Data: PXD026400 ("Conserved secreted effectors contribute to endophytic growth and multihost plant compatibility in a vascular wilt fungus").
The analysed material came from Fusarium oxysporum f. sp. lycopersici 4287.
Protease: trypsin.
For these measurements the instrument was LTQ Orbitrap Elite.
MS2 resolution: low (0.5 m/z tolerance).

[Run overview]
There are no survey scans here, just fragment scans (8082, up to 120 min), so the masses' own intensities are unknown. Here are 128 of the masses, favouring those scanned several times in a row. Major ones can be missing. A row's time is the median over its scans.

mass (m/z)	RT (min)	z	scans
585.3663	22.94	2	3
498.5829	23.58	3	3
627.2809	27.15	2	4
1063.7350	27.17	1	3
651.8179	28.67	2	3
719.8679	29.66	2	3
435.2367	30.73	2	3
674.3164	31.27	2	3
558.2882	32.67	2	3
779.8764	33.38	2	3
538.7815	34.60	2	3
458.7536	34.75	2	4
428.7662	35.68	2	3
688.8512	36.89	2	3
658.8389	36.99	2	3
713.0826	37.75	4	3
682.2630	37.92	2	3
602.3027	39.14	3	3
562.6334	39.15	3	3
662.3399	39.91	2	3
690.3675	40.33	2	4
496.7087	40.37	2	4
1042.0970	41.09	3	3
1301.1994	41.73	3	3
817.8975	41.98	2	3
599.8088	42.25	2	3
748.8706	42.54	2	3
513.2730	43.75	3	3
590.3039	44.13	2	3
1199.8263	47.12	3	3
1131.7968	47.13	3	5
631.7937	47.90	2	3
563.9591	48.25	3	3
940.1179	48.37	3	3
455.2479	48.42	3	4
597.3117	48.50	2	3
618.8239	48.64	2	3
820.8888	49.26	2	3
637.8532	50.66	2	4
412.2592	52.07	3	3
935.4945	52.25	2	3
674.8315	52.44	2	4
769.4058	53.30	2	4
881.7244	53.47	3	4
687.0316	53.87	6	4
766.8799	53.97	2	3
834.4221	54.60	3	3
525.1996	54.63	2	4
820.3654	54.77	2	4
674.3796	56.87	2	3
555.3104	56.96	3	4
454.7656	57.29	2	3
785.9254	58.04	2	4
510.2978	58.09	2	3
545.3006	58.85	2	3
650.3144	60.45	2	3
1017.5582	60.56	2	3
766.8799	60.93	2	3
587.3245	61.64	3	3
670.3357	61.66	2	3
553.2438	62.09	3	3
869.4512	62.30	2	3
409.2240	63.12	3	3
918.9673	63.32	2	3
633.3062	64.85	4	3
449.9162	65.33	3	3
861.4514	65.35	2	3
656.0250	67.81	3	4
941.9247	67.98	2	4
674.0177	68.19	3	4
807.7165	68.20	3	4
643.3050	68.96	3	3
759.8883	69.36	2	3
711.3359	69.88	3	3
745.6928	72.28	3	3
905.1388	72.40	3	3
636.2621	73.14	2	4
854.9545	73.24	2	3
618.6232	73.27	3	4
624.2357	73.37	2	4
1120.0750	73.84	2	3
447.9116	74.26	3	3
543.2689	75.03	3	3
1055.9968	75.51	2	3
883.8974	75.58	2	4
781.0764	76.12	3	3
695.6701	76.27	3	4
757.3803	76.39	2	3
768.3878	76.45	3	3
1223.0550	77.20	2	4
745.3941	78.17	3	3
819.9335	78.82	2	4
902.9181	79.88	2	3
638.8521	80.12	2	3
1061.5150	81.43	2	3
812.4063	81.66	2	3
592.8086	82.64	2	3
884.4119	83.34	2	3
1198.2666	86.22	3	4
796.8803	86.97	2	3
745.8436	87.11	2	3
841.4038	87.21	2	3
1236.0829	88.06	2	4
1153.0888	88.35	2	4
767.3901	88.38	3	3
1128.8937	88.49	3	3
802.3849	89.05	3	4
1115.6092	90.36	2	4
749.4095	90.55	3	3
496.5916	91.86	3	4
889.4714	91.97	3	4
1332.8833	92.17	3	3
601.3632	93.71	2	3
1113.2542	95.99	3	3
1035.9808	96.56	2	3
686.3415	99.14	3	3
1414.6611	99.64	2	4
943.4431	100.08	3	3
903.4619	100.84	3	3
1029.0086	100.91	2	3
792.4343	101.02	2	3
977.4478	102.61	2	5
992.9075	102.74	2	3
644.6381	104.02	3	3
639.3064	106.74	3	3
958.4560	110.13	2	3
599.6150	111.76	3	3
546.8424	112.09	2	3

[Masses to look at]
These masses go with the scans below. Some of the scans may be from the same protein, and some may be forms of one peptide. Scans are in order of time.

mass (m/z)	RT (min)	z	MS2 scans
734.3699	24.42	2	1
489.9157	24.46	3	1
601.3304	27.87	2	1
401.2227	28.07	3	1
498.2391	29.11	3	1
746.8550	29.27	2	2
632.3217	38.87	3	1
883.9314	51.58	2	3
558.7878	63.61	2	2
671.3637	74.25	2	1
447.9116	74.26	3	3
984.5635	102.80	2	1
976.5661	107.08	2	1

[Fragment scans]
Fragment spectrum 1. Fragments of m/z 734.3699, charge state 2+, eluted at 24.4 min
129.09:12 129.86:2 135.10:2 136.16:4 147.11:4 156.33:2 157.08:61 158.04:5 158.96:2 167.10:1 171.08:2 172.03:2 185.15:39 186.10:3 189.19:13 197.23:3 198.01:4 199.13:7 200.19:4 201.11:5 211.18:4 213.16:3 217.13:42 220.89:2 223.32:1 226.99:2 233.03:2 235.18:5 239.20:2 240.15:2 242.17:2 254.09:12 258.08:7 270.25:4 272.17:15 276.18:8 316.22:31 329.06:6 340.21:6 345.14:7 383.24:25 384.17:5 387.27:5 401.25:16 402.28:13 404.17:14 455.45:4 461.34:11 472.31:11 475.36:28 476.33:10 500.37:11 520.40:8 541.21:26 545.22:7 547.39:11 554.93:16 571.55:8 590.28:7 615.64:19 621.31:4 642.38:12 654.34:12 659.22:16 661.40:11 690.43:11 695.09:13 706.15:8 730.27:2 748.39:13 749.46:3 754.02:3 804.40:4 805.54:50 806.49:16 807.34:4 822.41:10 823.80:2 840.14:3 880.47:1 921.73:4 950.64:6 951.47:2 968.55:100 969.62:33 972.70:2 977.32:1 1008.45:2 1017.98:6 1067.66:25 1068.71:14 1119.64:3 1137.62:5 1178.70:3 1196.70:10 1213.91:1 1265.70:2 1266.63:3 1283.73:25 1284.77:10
Top hit: AISEVYGSADAKEK (almost certain)
Fragment annotation: y9 = 968.55; a2 = 157.08; y8 = 805.54; b2 = 185.15; y9 13C = 969.62; y4 = 475.36; y12 = 1283.73; b4-18 = 383.24; y10 = 1067.66; b4 = 401.25; y8 13C = 806.49; b3 = 272.17; y3 = 404.17; y10 13C = 1068.71; y7 = 748.39; b3-18 = 254.09; y12^2 = 642.38; y1-18 = 129.09; a5 = 472.31; y6 = 661.40; b5 = 500.37; y11 = 1196.70; y12 13C = 1284.77; y4 13C = 476.33; y2 = 276.18; y5 = 590.28; b4-18 13C = 384.17; y3-17 = 387.27; y1 = 147.11; imm. Y = 136.16; y7 13C = 749.46; y12-17 = 1266.63; y11-18 = 1178.70; y12-18 = 1265.70

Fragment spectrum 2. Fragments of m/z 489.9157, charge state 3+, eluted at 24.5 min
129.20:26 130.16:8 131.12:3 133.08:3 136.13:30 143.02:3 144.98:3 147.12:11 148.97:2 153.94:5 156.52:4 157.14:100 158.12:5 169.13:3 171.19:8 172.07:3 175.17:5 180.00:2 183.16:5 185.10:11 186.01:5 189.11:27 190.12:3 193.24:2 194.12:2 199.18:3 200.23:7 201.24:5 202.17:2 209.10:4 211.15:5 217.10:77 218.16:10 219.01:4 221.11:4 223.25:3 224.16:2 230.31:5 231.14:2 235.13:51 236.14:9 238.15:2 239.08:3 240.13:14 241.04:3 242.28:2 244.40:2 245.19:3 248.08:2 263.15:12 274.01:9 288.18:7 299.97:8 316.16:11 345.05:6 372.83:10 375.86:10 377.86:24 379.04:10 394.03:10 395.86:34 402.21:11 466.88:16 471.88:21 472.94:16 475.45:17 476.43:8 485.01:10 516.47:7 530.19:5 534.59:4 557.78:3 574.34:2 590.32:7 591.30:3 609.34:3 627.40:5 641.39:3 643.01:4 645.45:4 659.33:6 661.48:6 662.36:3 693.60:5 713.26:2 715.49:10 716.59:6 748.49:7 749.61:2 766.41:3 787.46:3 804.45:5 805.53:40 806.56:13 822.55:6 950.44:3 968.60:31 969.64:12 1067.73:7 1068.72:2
The same neutral mass as scan 1, in a different charge state and at about the same time. The peaks in common include that scan's b2, y1, y4, y7, y8, y9 and y10.
Top hit: AISEVYGSADAKEK (almost certain)
Fragment annotation: a2 = 157.14; y8 = 805.53; y9 = 968.60; imm. Y = 136.13; y1-18 = 129.20; y4 = 475.45; y8 13C = 806.56; y9 13C = 969.64; y1 = 147.12; b2 = 185.10; y9^2 = 485.01; y7 = 748.49; y10 = 1067.73; b6-18 = 645.45; y10 13C = 1068.72; y7 13C = 749.61

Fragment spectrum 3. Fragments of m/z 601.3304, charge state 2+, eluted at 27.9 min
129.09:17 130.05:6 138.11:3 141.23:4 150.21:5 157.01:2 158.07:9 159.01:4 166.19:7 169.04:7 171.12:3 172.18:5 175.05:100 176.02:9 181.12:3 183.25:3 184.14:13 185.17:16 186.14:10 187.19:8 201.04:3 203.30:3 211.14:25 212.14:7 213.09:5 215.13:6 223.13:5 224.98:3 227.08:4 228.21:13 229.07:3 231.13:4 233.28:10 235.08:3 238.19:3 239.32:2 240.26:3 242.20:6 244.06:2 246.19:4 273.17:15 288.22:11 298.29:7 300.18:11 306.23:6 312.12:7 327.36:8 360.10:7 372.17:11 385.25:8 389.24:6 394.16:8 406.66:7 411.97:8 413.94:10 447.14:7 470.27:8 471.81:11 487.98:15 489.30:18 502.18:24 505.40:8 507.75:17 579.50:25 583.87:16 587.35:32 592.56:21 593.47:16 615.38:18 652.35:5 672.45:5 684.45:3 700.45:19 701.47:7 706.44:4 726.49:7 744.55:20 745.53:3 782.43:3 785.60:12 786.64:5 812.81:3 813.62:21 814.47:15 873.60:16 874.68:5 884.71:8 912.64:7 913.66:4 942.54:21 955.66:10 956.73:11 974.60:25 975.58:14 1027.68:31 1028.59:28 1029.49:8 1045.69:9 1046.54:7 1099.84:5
Top hit: ARTEEILVDR (almost certain)
Fragment annotation: y1 = 175.05; b5 = 587.35; b9 = 1027.68; y8 = 974.60; b2-17 = 211.14; y4 = 502.18; b7 = 813.62; precursor-18^2 = 592.56; y6 = 744.55; b6 = 700.45; y5 = 615.38; y7 = 873.60; y8^2 = 487.98; y2-17 = 273.17; y8 13C = 975.58; b2 = 228.21; y3-17 = 372.17; y6-18 = 726.49; b3-17 = 312.12; b6 13C = 701.47; b8 = 912.64; y3 = 389.24; y7 13C = 874.68; b8 13C = 913.66; y6 13C = 745.53

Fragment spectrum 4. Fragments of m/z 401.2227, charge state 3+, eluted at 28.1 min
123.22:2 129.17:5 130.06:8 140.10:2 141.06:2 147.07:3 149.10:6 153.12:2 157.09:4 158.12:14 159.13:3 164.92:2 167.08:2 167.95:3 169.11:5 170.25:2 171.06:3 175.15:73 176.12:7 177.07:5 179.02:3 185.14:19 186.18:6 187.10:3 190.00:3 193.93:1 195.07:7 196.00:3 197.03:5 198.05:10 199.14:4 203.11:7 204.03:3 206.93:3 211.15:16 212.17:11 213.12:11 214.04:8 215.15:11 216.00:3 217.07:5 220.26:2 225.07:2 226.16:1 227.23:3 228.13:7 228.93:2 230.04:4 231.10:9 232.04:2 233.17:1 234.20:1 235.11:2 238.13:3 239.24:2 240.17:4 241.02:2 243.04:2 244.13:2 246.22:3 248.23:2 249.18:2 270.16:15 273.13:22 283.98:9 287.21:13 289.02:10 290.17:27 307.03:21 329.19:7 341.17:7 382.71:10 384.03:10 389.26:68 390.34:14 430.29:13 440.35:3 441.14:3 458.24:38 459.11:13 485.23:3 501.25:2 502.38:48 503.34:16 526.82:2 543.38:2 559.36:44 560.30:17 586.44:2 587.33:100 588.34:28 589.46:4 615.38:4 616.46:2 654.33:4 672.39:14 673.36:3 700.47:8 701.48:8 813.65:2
The same neutral mass as scan 3, at another charge and at about the same time. The peaks in common include scan 3's b2, b5, b6, y1, y3, y4 and y5.
Top hit: ARTEEILVDR (almost certain)
Fragment annotation: b5 = 587.33; y1 = 175.15; y3 = 389.26; y4 = 502.38; b4 = 458.24; b5 13C = 588.34; y2 = 290.17; y2-17 = 273.13; b2-17 = 211.15; y4 13C = 503.34; y1-17 = 158.12; y3 13C = 390.34; a4 = 430.29; b4 13C = 459.11; b6 = 700.47; b3 = 329.19; b2 = 228.13; y5 = 615.38; y1-18 = 157.09; y5 13C = 616.46

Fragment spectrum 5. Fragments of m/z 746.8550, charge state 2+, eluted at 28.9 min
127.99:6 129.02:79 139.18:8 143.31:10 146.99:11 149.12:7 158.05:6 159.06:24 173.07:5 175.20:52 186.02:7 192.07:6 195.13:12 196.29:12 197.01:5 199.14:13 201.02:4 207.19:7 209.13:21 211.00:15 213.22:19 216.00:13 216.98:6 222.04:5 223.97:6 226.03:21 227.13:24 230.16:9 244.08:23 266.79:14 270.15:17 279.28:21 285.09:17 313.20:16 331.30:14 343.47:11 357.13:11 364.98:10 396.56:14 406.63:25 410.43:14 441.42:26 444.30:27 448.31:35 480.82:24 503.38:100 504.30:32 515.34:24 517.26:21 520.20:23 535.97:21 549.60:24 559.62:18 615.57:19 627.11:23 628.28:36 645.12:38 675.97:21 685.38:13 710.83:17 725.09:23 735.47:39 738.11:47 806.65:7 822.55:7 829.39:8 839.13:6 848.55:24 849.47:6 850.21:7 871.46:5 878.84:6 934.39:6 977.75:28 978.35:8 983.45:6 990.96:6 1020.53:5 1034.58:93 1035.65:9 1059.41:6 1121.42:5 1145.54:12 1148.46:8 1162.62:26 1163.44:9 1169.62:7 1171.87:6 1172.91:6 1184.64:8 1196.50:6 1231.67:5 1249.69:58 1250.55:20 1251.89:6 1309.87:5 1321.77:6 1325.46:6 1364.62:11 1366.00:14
Top hit: KDSQGEIWTGTDR (about even) / KDSQGELWTGTDR (about even)
Mass alone cannot separate the I and L versions.
Fragment annotation, taking the likeliest candidate: y9 = 1034.58; y11 = 1249.69; y1 = 175.20; precursor-18^2 = 738.11; y6 = 735.47; y4 = 448.31; y10 = 1162.62; b2-17 = 227.13; y7 = 848.55; imm. W = 159.06; b2 = 244.08; y11 13C = 1250.55; b3-18 = 313.20; b3 = 331.30; y12 = 1364.62; y9 13C = 1035.65; y10 13C = 1163.44; y7 13C = 849.47; y11-18 = 1231.67

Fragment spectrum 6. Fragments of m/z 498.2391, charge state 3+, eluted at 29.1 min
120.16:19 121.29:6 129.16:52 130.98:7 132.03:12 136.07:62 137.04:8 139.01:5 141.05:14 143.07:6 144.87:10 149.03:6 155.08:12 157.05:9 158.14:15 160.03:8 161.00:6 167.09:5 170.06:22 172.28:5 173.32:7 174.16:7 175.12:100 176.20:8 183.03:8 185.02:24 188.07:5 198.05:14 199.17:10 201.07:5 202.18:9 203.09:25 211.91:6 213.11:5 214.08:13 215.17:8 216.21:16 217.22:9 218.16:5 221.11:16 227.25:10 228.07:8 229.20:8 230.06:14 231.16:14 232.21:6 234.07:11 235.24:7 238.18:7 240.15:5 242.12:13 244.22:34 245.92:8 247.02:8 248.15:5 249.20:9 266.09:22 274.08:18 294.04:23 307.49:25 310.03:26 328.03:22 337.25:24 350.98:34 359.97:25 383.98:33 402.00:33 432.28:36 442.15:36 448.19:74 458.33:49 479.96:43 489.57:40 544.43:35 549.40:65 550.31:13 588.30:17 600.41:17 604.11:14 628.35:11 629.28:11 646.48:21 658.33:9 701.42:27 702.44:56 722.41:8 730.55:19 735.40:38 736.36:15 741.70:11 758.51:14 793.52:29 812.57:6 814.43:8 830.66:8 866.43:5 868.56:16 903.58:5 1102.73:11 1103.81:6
Top hit: KDSQGEIWTGTDR (about even) / KDSQGELWTGTDR (about even)
Mass alone cannot separate the I and L versions.
Fragment annotation, taking the likeliest candidate: y1 = 175.12; y4 = 448.19; y5 = 549.40; y8^2 = 489.57; y6 = 735.40; b2 = 244.22; a2 = 216.21; y1-17 = 158.14; y6 13C = 736.36; b7 = 758.51; y5 13C = 550.31

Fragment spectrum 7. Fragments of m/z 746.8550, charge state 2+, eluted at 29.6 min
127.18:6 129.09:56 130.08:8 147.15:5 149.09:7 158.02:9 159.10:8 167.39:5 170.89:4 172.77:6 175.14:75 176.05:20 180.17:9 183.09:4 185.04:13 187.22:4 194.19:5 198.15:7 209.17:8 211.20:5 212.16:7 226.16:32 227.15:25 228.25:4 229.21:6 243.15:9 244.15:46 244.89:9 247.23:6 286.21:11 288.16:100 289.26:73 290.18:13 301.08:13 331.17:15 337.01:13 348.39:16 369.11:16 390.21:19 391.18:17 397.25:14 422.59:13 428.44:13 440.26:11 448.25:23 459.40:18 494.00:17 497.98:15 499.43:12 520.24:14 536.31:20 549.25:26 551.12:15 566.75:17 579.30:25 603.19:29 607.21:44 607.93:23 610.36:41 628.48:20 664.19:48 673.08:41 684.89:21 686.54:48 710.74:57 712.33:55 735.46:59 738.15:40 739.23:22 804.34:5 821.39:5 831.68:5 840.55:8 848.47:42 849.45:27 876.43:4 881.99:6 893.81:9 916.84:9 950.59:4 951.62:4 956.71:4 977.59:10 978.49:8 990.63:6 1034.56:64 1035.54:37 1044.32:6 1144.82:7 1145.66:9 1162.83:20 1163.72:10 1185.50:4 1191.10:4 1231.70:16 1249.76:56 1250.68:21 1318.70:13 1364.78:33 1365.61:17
Top hit: KDSQGEIWTGTDR (about even) / KDSQGELWTGTDR (about even)
Mass alone cannot separate the I and L versions.
Fragment annotation, taking the likeliest candidate: y1 = 175.14; y9 = 1034.56; y6 = 735.46; y11 = 1249.76; b2 = 244.15; y7 = 848.47; precursor-18^2 = 738.15; y9 13C = 1035.54; y12 = 1364.78; b2-18 = 226.16; y7 13C = 849.45; y5 = 549.25; y4 = 448.25; y11 13C = 1250.68; b4 = 459.40; y12 13C = 1365.61; b3 = 331.17; b12 = 1318.70; y2 = 290.18; y8 = 977.59; y8 13C = 978.49; b11-18 = 1185.50

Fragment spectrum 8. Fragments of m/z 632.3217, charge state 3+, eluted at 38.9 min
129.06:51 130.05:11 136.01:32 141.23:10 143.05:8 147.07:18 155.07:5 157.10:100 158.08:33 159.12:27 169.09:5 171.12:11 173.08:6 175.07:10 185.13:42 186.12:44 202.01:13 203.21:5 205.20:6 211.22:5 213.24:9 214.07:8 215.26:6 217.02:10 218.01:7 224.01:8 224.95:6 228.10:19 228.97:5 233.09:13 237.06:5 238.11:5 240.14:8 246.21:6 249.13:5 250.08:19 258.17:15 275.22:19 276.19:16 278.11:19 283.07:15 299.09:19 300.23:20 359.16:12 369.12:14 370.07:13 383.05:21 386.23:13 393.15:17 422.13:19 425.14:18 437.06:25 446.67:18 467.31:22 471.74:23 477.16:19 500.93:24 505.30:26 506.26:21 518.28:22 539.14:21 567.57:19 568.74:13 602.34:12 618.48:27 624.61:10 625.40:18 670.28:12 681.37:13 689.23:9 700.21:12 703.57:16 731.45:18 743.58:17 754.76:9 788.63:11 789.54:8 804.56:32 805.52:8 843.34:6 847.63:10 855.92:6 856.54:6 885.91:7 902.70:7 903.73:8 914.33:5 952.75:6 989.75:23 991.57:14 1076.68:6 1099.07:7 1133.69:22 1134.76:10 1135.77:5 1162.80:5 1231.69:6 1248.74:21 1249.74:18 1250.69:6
Top hit: ALNANYDGSSNGILTEKK (almost certain)
Fragment annotation: a2 = 157.10; b2 = 185.13; imm. Y = 136.01; y5 = 618.48; y4 = 505.30; y9 = 989.75; y11 = 1133.69; b5-17 = 467.31; y12 = 1248.74; y10^2 = 539.14; y11^2 = 567.57; y2 = 275.22; y12 13C = 1249.74; y6 = 731.45; y1 = 147.07; y7 = 788.63; y11 13C = 1134.76; y8 = 902.70; y16^2 = 855.92; y12-17 = 1231.69; y10 = 1076.68

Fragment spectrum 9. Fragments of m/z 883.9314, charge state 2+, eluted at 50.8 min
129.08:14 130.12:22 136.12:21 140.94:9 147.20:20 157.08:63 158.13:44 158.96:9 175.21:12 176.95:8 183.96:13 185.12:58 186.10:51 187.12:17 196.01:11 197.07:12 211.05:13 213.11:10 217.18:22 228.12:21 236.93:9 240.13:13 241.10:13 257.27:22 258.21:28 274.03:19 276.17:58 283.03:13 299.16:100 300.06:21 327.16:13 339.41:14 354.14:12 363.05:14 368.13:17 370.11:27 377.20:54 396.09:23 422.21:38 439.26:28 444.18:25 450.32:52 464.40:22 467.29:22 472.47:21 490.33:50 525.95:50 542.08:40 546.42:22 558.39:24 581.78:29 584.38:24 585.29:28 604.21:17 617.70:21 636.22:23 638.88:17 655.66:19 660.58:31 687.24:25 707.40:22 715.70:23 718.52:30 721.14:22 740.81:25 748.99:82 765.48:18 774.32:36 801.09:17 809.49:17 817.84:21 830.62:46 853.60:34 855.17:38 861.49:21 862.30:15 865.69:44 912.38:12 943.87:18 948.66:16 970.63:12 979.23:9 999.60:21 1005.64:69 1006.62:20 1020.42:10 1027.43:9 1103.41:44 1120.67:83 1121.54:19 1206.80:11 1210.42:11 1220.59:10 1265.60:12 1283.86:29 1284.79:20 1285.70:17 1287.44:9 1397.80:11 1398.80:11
Relative to scan 8, the neutral mass is about 128.10 Da lighter. Recurring here: that scan's b2 and y1. Moved by the same mass: that scan's y4 to 377.20 (y3 here), y5 to 490.33 (y4 here), y7 to 660.58 (y6 here), y8 to 774.32 (y7 here), y9 to 861.49 (y8 here).
Top hit: ALNANYDGSSNGILTEK (almost certain)
Fragment annotation: b3 = 299.16; y11 = 1120.67; y10 = 1005.64; a2 = 157.08; b2 = 185.12; y2 = 276.17; y3 = 377.20; y4 = 490.33; y7 = 774.32; y6 = 660.58; y2-18 = 258.21; b4 = 370.11; y1-17 = 130.12; b5-17 = 467.29; imm. Y = 136.12; y8 = 861.49; y10 13C = 1006.62; y1 = 147.20; y11 13C = 1121.54; y9 = 948.66; y1-18 = 129.08; y12-18 = 1265.60; y13 13C = 1398.80; y13 = 1397.80

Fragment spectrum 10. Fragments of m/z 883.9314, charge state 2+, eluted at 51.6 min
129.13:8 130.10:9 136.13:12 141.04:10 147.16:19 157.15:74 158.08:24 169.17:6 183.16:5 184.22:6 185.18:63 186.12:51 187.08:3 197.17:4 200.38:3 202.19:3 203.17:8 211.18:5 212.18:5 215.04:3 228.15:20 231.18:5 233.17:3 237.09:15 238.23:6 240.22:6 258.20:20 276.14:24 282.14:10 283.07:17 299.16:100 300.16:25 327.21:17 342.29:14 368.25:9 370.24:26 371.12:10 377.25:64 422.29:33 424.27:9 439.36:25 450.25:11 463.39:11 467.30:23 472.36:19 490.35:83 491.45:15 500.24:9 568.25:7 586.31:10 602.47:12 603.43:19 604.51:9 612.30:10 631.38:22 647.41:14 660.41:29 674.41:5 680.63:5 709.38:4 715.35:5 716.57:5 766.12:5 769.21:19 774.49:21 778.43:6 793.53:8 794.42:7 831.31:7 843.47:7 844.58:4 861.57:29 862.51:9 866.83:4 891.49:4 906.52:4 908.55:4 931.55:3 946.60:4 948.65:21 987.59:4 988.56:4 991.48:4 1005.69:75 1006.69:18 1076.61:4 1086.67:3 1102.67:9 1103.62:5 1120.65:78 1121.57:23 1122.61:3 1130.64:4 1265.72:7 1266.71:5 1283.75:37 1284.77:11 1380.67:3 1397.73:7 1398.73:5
Same precursor as scan 9. The peaks in common include scan 9's y4, y6, y7, y8, y9, y10, y11 and y13.
Top hit: ALNANYDGSSNGILTEK (almost certain)
Fragment annotation: b3 = 299.16; y4 = 490.35; y11 = 1120.65; y10 = 1005.69; a2 = 157.15; y3 = 377.25; b2 = 185.18; y12 = 1283.75; y8-18^2 = 422.29; y6 = 660.41; y8 = 861.57; b4 = 370.24; y2 = 276.14; b5-17 = 467.30; y11 13C = 1121.57; y7 = 774.49; y9 = 948.65; y2-18 = 258.20; y1 = 147.16; y4-18 = 472.36; y5 = 603.43; y10 13C = 1006.69; y4 13C = 491.45; b6 = 647.41; a4 = 342.29; imm. Y = 136.13; y12 13C = 1284.77; b3-17 = 282.14; y5-17 = 586.31; y8 13C = 862.51; y5 13C = 604.51; y1-17 = 130.10; y11-18 = 1102.67; y1-18 = 129.13; y8-18 = 843.47; y12-18 = 1265.72; y13 = 1397.73; y13 13C = 1398.73; y10-17 = 988.56; y10-18 = 987.59; b9 = 906.52; y13-17 = 1380.67; y9-17 = 931.55

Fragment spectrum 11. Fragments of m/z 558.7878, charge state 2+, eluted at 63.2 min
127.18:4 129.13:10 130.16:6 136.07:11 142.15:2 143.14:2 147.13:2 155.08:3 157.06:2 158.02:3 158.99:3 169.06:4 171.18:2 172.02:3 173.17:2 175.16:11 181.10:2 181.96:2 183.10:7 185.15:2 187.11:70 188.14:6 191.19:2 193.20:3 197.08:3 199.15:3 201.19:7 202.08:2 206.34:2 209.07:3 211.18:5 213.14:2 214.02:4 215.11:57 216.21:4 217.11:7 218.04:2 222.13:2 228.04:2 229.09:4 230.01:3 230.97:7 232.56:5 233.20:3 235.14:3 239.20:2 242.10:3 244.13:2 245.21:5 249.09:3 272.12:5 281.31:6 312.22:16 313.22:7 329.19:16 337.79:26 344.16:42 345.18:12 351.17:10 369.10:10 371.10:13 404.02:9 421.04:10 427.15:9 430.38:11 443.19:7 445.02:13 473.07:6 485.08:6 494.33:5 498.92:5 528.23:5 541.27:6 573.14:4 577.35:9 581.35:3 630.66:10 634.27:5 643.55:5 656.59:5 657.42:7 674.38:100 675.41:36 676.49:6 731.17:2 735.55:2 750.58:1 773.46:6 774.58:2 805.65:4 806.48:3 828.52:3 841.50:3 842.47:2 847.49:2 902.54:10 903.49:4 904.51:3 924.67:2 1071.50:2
Top hit: DVEVPFTPGR (almost certain)
Fragment annotation: y6 = 674.38; a2 = 187.11; b2 = 215.11; b3 = 344.16; y6 13C = 675.41; y6^2 = 337.79; y3-17 = 312.22; y3 = 329.19; y4 = 430.38; y1 = 175.16; y8 = 902.54; y5 = 577.35; b4 = 443.19; y6-17 = 657.42; y7 = 773.46; y8 13C = 903.49; b2-18 = 197.08; y7 13C = 774.58

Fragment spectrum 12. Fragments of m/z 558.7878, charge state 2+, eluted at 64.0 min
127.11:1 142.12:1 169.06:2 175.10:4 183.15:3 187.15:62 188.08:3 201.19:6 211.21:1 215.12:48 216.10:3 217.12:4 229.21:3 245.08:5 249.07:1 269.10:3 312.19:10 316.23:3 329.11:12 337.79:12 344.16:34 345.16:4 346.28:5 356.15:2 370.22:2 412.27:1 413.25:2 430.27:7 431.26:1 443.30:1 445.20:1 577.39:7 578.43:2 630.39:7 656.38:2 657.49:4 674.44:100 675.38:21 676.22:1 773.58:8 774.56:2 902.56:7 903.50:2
The same precursor as scan 11. Recurring here: that scan's y1, y3, y4, y5, y6, y6^2, y7 and y8.
Top hit: DVEVPFTPGR (almost certain)
Fragment annotation: y6 = 674.44; a2 = 187.15; b2 = 215.12; b3 = 344.16; y6 13C = 675.38; y3 = 329.11; y6^2 = 337.79; y3-17 = 312.19; y7 = 773.58; y5 = 577.39; y8 = 902.56; y4 = 430.27; y6-17 = 657.49; y1 = 175.10; a3 = 316.23; y8 13C = 903.50; y4-17 = 413.25; y6-18 = 656.38; y7 13C = 774.56; y5 13C = 578.43; y4 13C = 431.26

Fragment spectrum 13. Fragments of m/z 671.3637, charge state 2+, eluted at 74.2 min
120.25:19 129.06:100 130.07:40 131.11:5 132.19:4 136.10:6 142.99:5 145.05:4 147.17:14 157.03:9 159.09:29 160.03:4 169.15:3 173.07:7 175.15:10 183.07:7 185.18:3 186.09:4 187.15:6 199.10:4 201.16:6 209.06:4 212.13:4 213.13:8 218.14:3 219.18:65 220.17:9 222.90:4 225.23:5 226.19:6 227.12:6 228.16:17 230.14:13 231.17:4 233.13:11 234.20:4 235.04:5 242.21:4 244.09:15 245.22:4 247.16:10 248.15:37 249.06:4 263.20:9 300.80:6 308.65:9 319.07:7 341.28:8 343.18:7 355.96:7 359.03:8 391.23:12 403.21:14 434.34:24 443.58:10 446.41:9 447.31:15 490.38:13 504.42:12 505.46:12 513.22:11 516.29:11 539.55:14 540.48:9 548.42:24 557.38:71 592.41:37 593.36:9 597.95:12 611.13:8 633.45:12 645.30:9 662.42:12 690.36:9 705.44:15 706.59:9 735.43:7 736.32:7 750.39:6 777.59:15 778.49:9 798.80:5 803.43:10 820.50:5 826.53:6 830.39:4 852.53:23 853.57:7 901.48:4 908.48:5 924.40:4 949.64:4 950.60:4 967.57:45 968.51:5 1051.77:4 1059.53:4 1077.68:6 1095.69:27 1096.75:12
Top hit: FVKDFISAWTK (almost certain)
Fragment annotation: y1-18 = 129.06; a2 = 219.18; y8 = 967.57; y2 = 248.15; y5 = 592.41; imm. W = 159.09; y9 = 1095.69; y9^2 = 548.42; y3 = 434.34; y7 = 852.53; y6 = 705.44; y1 = 147.17; b4 = 490.38; y10^2 = 597.95; y9 13C = 1096.75; y4 = 505.46; precursor-18^2 = 662.42; b2 = 247.16; y5 13C = 593.36; y7 13C = 853.57; y8 13C = 968.51; b8 = 908.48; b7-17 = 820.50; y8-18 = 949.64

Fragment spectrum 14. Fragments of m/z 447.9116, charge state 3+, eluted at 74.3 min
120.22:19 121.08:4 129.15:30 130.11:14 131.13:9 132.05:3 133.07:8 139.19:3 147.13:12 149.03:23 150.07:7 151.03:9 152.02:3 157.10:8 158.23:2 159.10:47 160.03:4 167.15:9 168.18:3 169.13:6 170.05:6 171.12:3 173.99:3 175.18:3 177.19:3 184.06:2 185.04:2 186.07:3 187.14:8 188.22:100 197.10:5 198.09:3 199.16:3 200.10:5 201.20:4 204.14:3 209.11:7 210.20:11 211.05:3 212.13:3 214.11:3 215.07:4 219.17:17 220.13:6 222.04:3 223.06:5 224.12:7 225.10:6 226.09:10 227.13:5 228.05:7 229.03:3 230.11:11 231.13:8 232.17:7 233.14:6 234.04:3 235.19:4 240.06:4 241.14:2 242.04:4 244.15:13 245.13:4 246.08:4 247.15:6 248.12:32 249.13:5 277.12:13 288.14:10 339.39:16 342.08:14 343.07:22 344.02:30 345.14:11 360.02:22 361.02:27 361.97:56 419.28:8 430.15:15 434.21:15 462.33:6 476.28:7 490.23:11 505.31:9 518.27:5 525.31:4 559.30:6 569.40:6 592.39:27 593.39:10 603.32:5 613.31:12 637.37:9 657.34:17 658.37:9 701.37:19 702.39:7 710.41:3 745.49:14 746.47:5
The same neutral mass as scan 13, in a different charge state and at about the same time. Recurring here: that scan's b2, b4, y1, y2, y3, y4 and y5.
Top hit: FVKDFISAWTK (almost certain)
Fragment annotation: b3^2 = 188.22; imm. W = 159.10; y2 = 248.12; y1-18 = 129.15; y5 = 592.39; a2 = 219.17; y3 = 434.21; y1 = 147.13; b4 = 490.23; y5 13C = 593.39; y4 = 505.31; b5 = 637.37; b2 = 247.15

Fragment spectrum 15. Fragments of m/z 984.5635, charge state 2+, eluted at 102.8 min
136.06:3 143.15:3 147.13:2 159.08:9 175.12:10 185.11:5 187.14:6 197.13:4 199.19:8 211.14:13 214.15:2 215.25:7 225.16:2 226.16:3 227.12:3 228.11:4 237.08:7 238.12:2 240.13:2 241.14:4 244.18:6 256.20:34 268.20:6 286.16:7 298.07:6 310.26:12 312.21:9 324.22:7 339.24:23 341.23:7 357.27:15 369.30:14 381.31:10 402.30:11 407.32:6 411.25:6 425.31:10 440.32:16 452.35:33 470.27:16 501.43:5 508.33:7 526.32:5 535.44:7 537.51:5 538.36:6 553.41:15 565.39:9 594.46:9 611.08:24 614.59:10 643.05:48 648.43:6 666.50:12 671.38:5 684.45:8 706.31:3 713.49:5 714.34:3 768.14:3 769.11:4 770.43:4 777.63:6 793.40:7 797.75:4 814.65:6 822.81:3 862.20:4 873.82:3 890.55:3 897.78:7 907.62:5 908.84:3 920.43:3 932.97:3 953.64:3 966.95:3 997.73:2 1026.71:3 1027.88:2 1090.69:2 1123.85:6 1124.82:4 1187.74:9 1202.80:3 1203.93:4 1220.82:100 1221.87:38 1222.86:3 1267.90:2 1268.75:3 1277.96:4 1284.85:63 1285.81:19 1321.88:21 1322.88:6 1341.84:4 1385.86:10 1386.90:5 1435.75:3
Top hit: AALLTLTPPEM[Oxidation]TVLVGGLR (almost certain)
Fragment annotation: y12 = 1284.85; y12^2 = 643.05; b3 = 256.20; b5-18 = 452.35; y12 13C = 1285.81; b5 = 470.27; b4 = 369.30; b7-18 = 666.50; y4 = 402.30; y13 = 1385.86; y6 = 614.59; y1 = 175.12; b6-18 = 565.39; y11^2 = 594.46; y11 = 1187.74; b7 = 684.45; a4 = 341.23; y8 = 814.65; y7 = 713.49; y5 = 501.43; y13 13C = 1386.90; a3 = 228.11; b2 = 143.15; y10 = 1090.69

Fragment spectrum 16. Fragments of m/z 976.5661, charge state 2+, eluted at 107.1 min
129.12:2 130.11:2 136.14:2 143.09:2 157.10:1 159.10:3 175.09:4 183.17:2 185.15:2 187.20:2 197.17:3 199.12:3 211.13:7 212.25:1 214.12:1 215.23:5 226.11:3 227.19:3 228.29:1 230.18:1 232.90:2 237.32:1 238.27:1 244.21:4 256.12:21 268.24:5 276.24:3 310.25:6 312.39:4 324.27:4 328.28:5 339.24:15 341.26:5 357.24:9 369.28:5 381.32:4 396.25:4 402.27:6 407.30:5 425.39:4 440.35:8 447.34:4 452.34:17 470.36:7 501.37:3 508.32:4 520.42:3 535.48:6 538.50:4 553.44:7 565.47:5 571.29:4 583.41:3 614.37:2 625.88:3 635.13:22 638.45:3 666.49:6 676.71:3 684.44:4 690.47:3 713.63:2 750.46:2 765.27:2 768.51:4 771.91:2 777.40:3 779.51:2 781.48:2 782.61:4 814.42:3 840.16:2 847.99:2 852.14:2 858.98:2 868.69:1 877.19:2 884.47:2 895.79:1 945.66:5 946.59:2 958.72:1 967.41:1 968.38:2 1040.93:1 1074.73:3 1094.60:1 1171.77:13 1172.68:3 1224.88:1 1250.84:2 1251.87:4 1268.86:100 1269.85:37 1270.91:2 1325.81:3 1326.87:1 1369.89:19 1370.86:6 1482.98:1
Against scan 15, the neutral mass is about 15.99 Da lighter. Recurring here: scan 15's b4, b5, b7, y1, y4, y5, y6 and y8. Moved by the same mass, divided by the ion's charge: scan 15's y10 to 1074.73, y11 to 1171.77, y12 to 1268.86, y12^2 to 635.13, y13 to 1369.89.
Top hit: AALLTLTPPEMTVLVGGLR (almost certain)
Fragment annotation: y12 = 1268.86; y12 13C = 1269.85; y12^2 = 635.13; b3 = 256.12; y13 = 1369.89; b5-18 = 452.34; y11 = 1171.77; b5 = 470.36; y13 13C = 1370.86; b7-18 = 666.49; y4 = 402.27; b4 = 369.28; y3-17 = 328.28; b6-18 = 565.47; y9 = 945.66; a4 = 341.26; y1 = 175.09; b7 = 684.44; y8 = 814.42; y10 = 1074.73; y11 13C = 1172.68; b6 = 583.41; y5 = 501.37; b8 = 781.48; y6 = 614.37; y9 13C = 946.59

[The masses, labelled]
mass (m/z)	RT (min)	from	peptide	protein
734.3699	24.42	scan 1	AISEVYGSADAKEK	katG
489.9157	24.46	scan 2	AISEVYGSADAKEK	katG
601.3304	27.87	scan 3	ARTEEILVDR	katG
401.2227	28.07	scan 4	ARTEEILVDR	katG
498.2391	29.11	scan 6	KDSQGEIWTGTDR (I or L uncertain)	katG
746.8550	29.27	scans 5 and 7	KDSQGEIWTGTDR (I or L uncertain)	katG
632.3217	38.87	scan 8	ALNANYDGSSNGILTEKK	katG
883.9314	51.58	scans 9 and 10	ALNANYDGSSNGILTEK	katG
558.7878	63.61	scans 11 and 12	DVEVPFTPGR	katG
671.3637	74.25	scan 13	FVKDFISAWTK	katG
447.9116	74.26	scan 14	FVKDFISAWTK	katG
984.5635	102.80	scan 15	AALLTLTPPEM[Oxidation]TVLVGGLR	katG
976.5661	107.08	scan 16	AALLTLTPPEMTVLVGGLR	katG

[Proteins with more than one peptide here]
- Scans 1, 2, 3, 4, 5, 6, 7, 8, 9, 10, 11, 12, 13, 14, 15 and 16: 8 peptides of Catalase-peroxidase (katG, A0A8H5ENG7). These scans cover residues 595-604, 637-683, 704-716 and 740-764 of its 777 residues.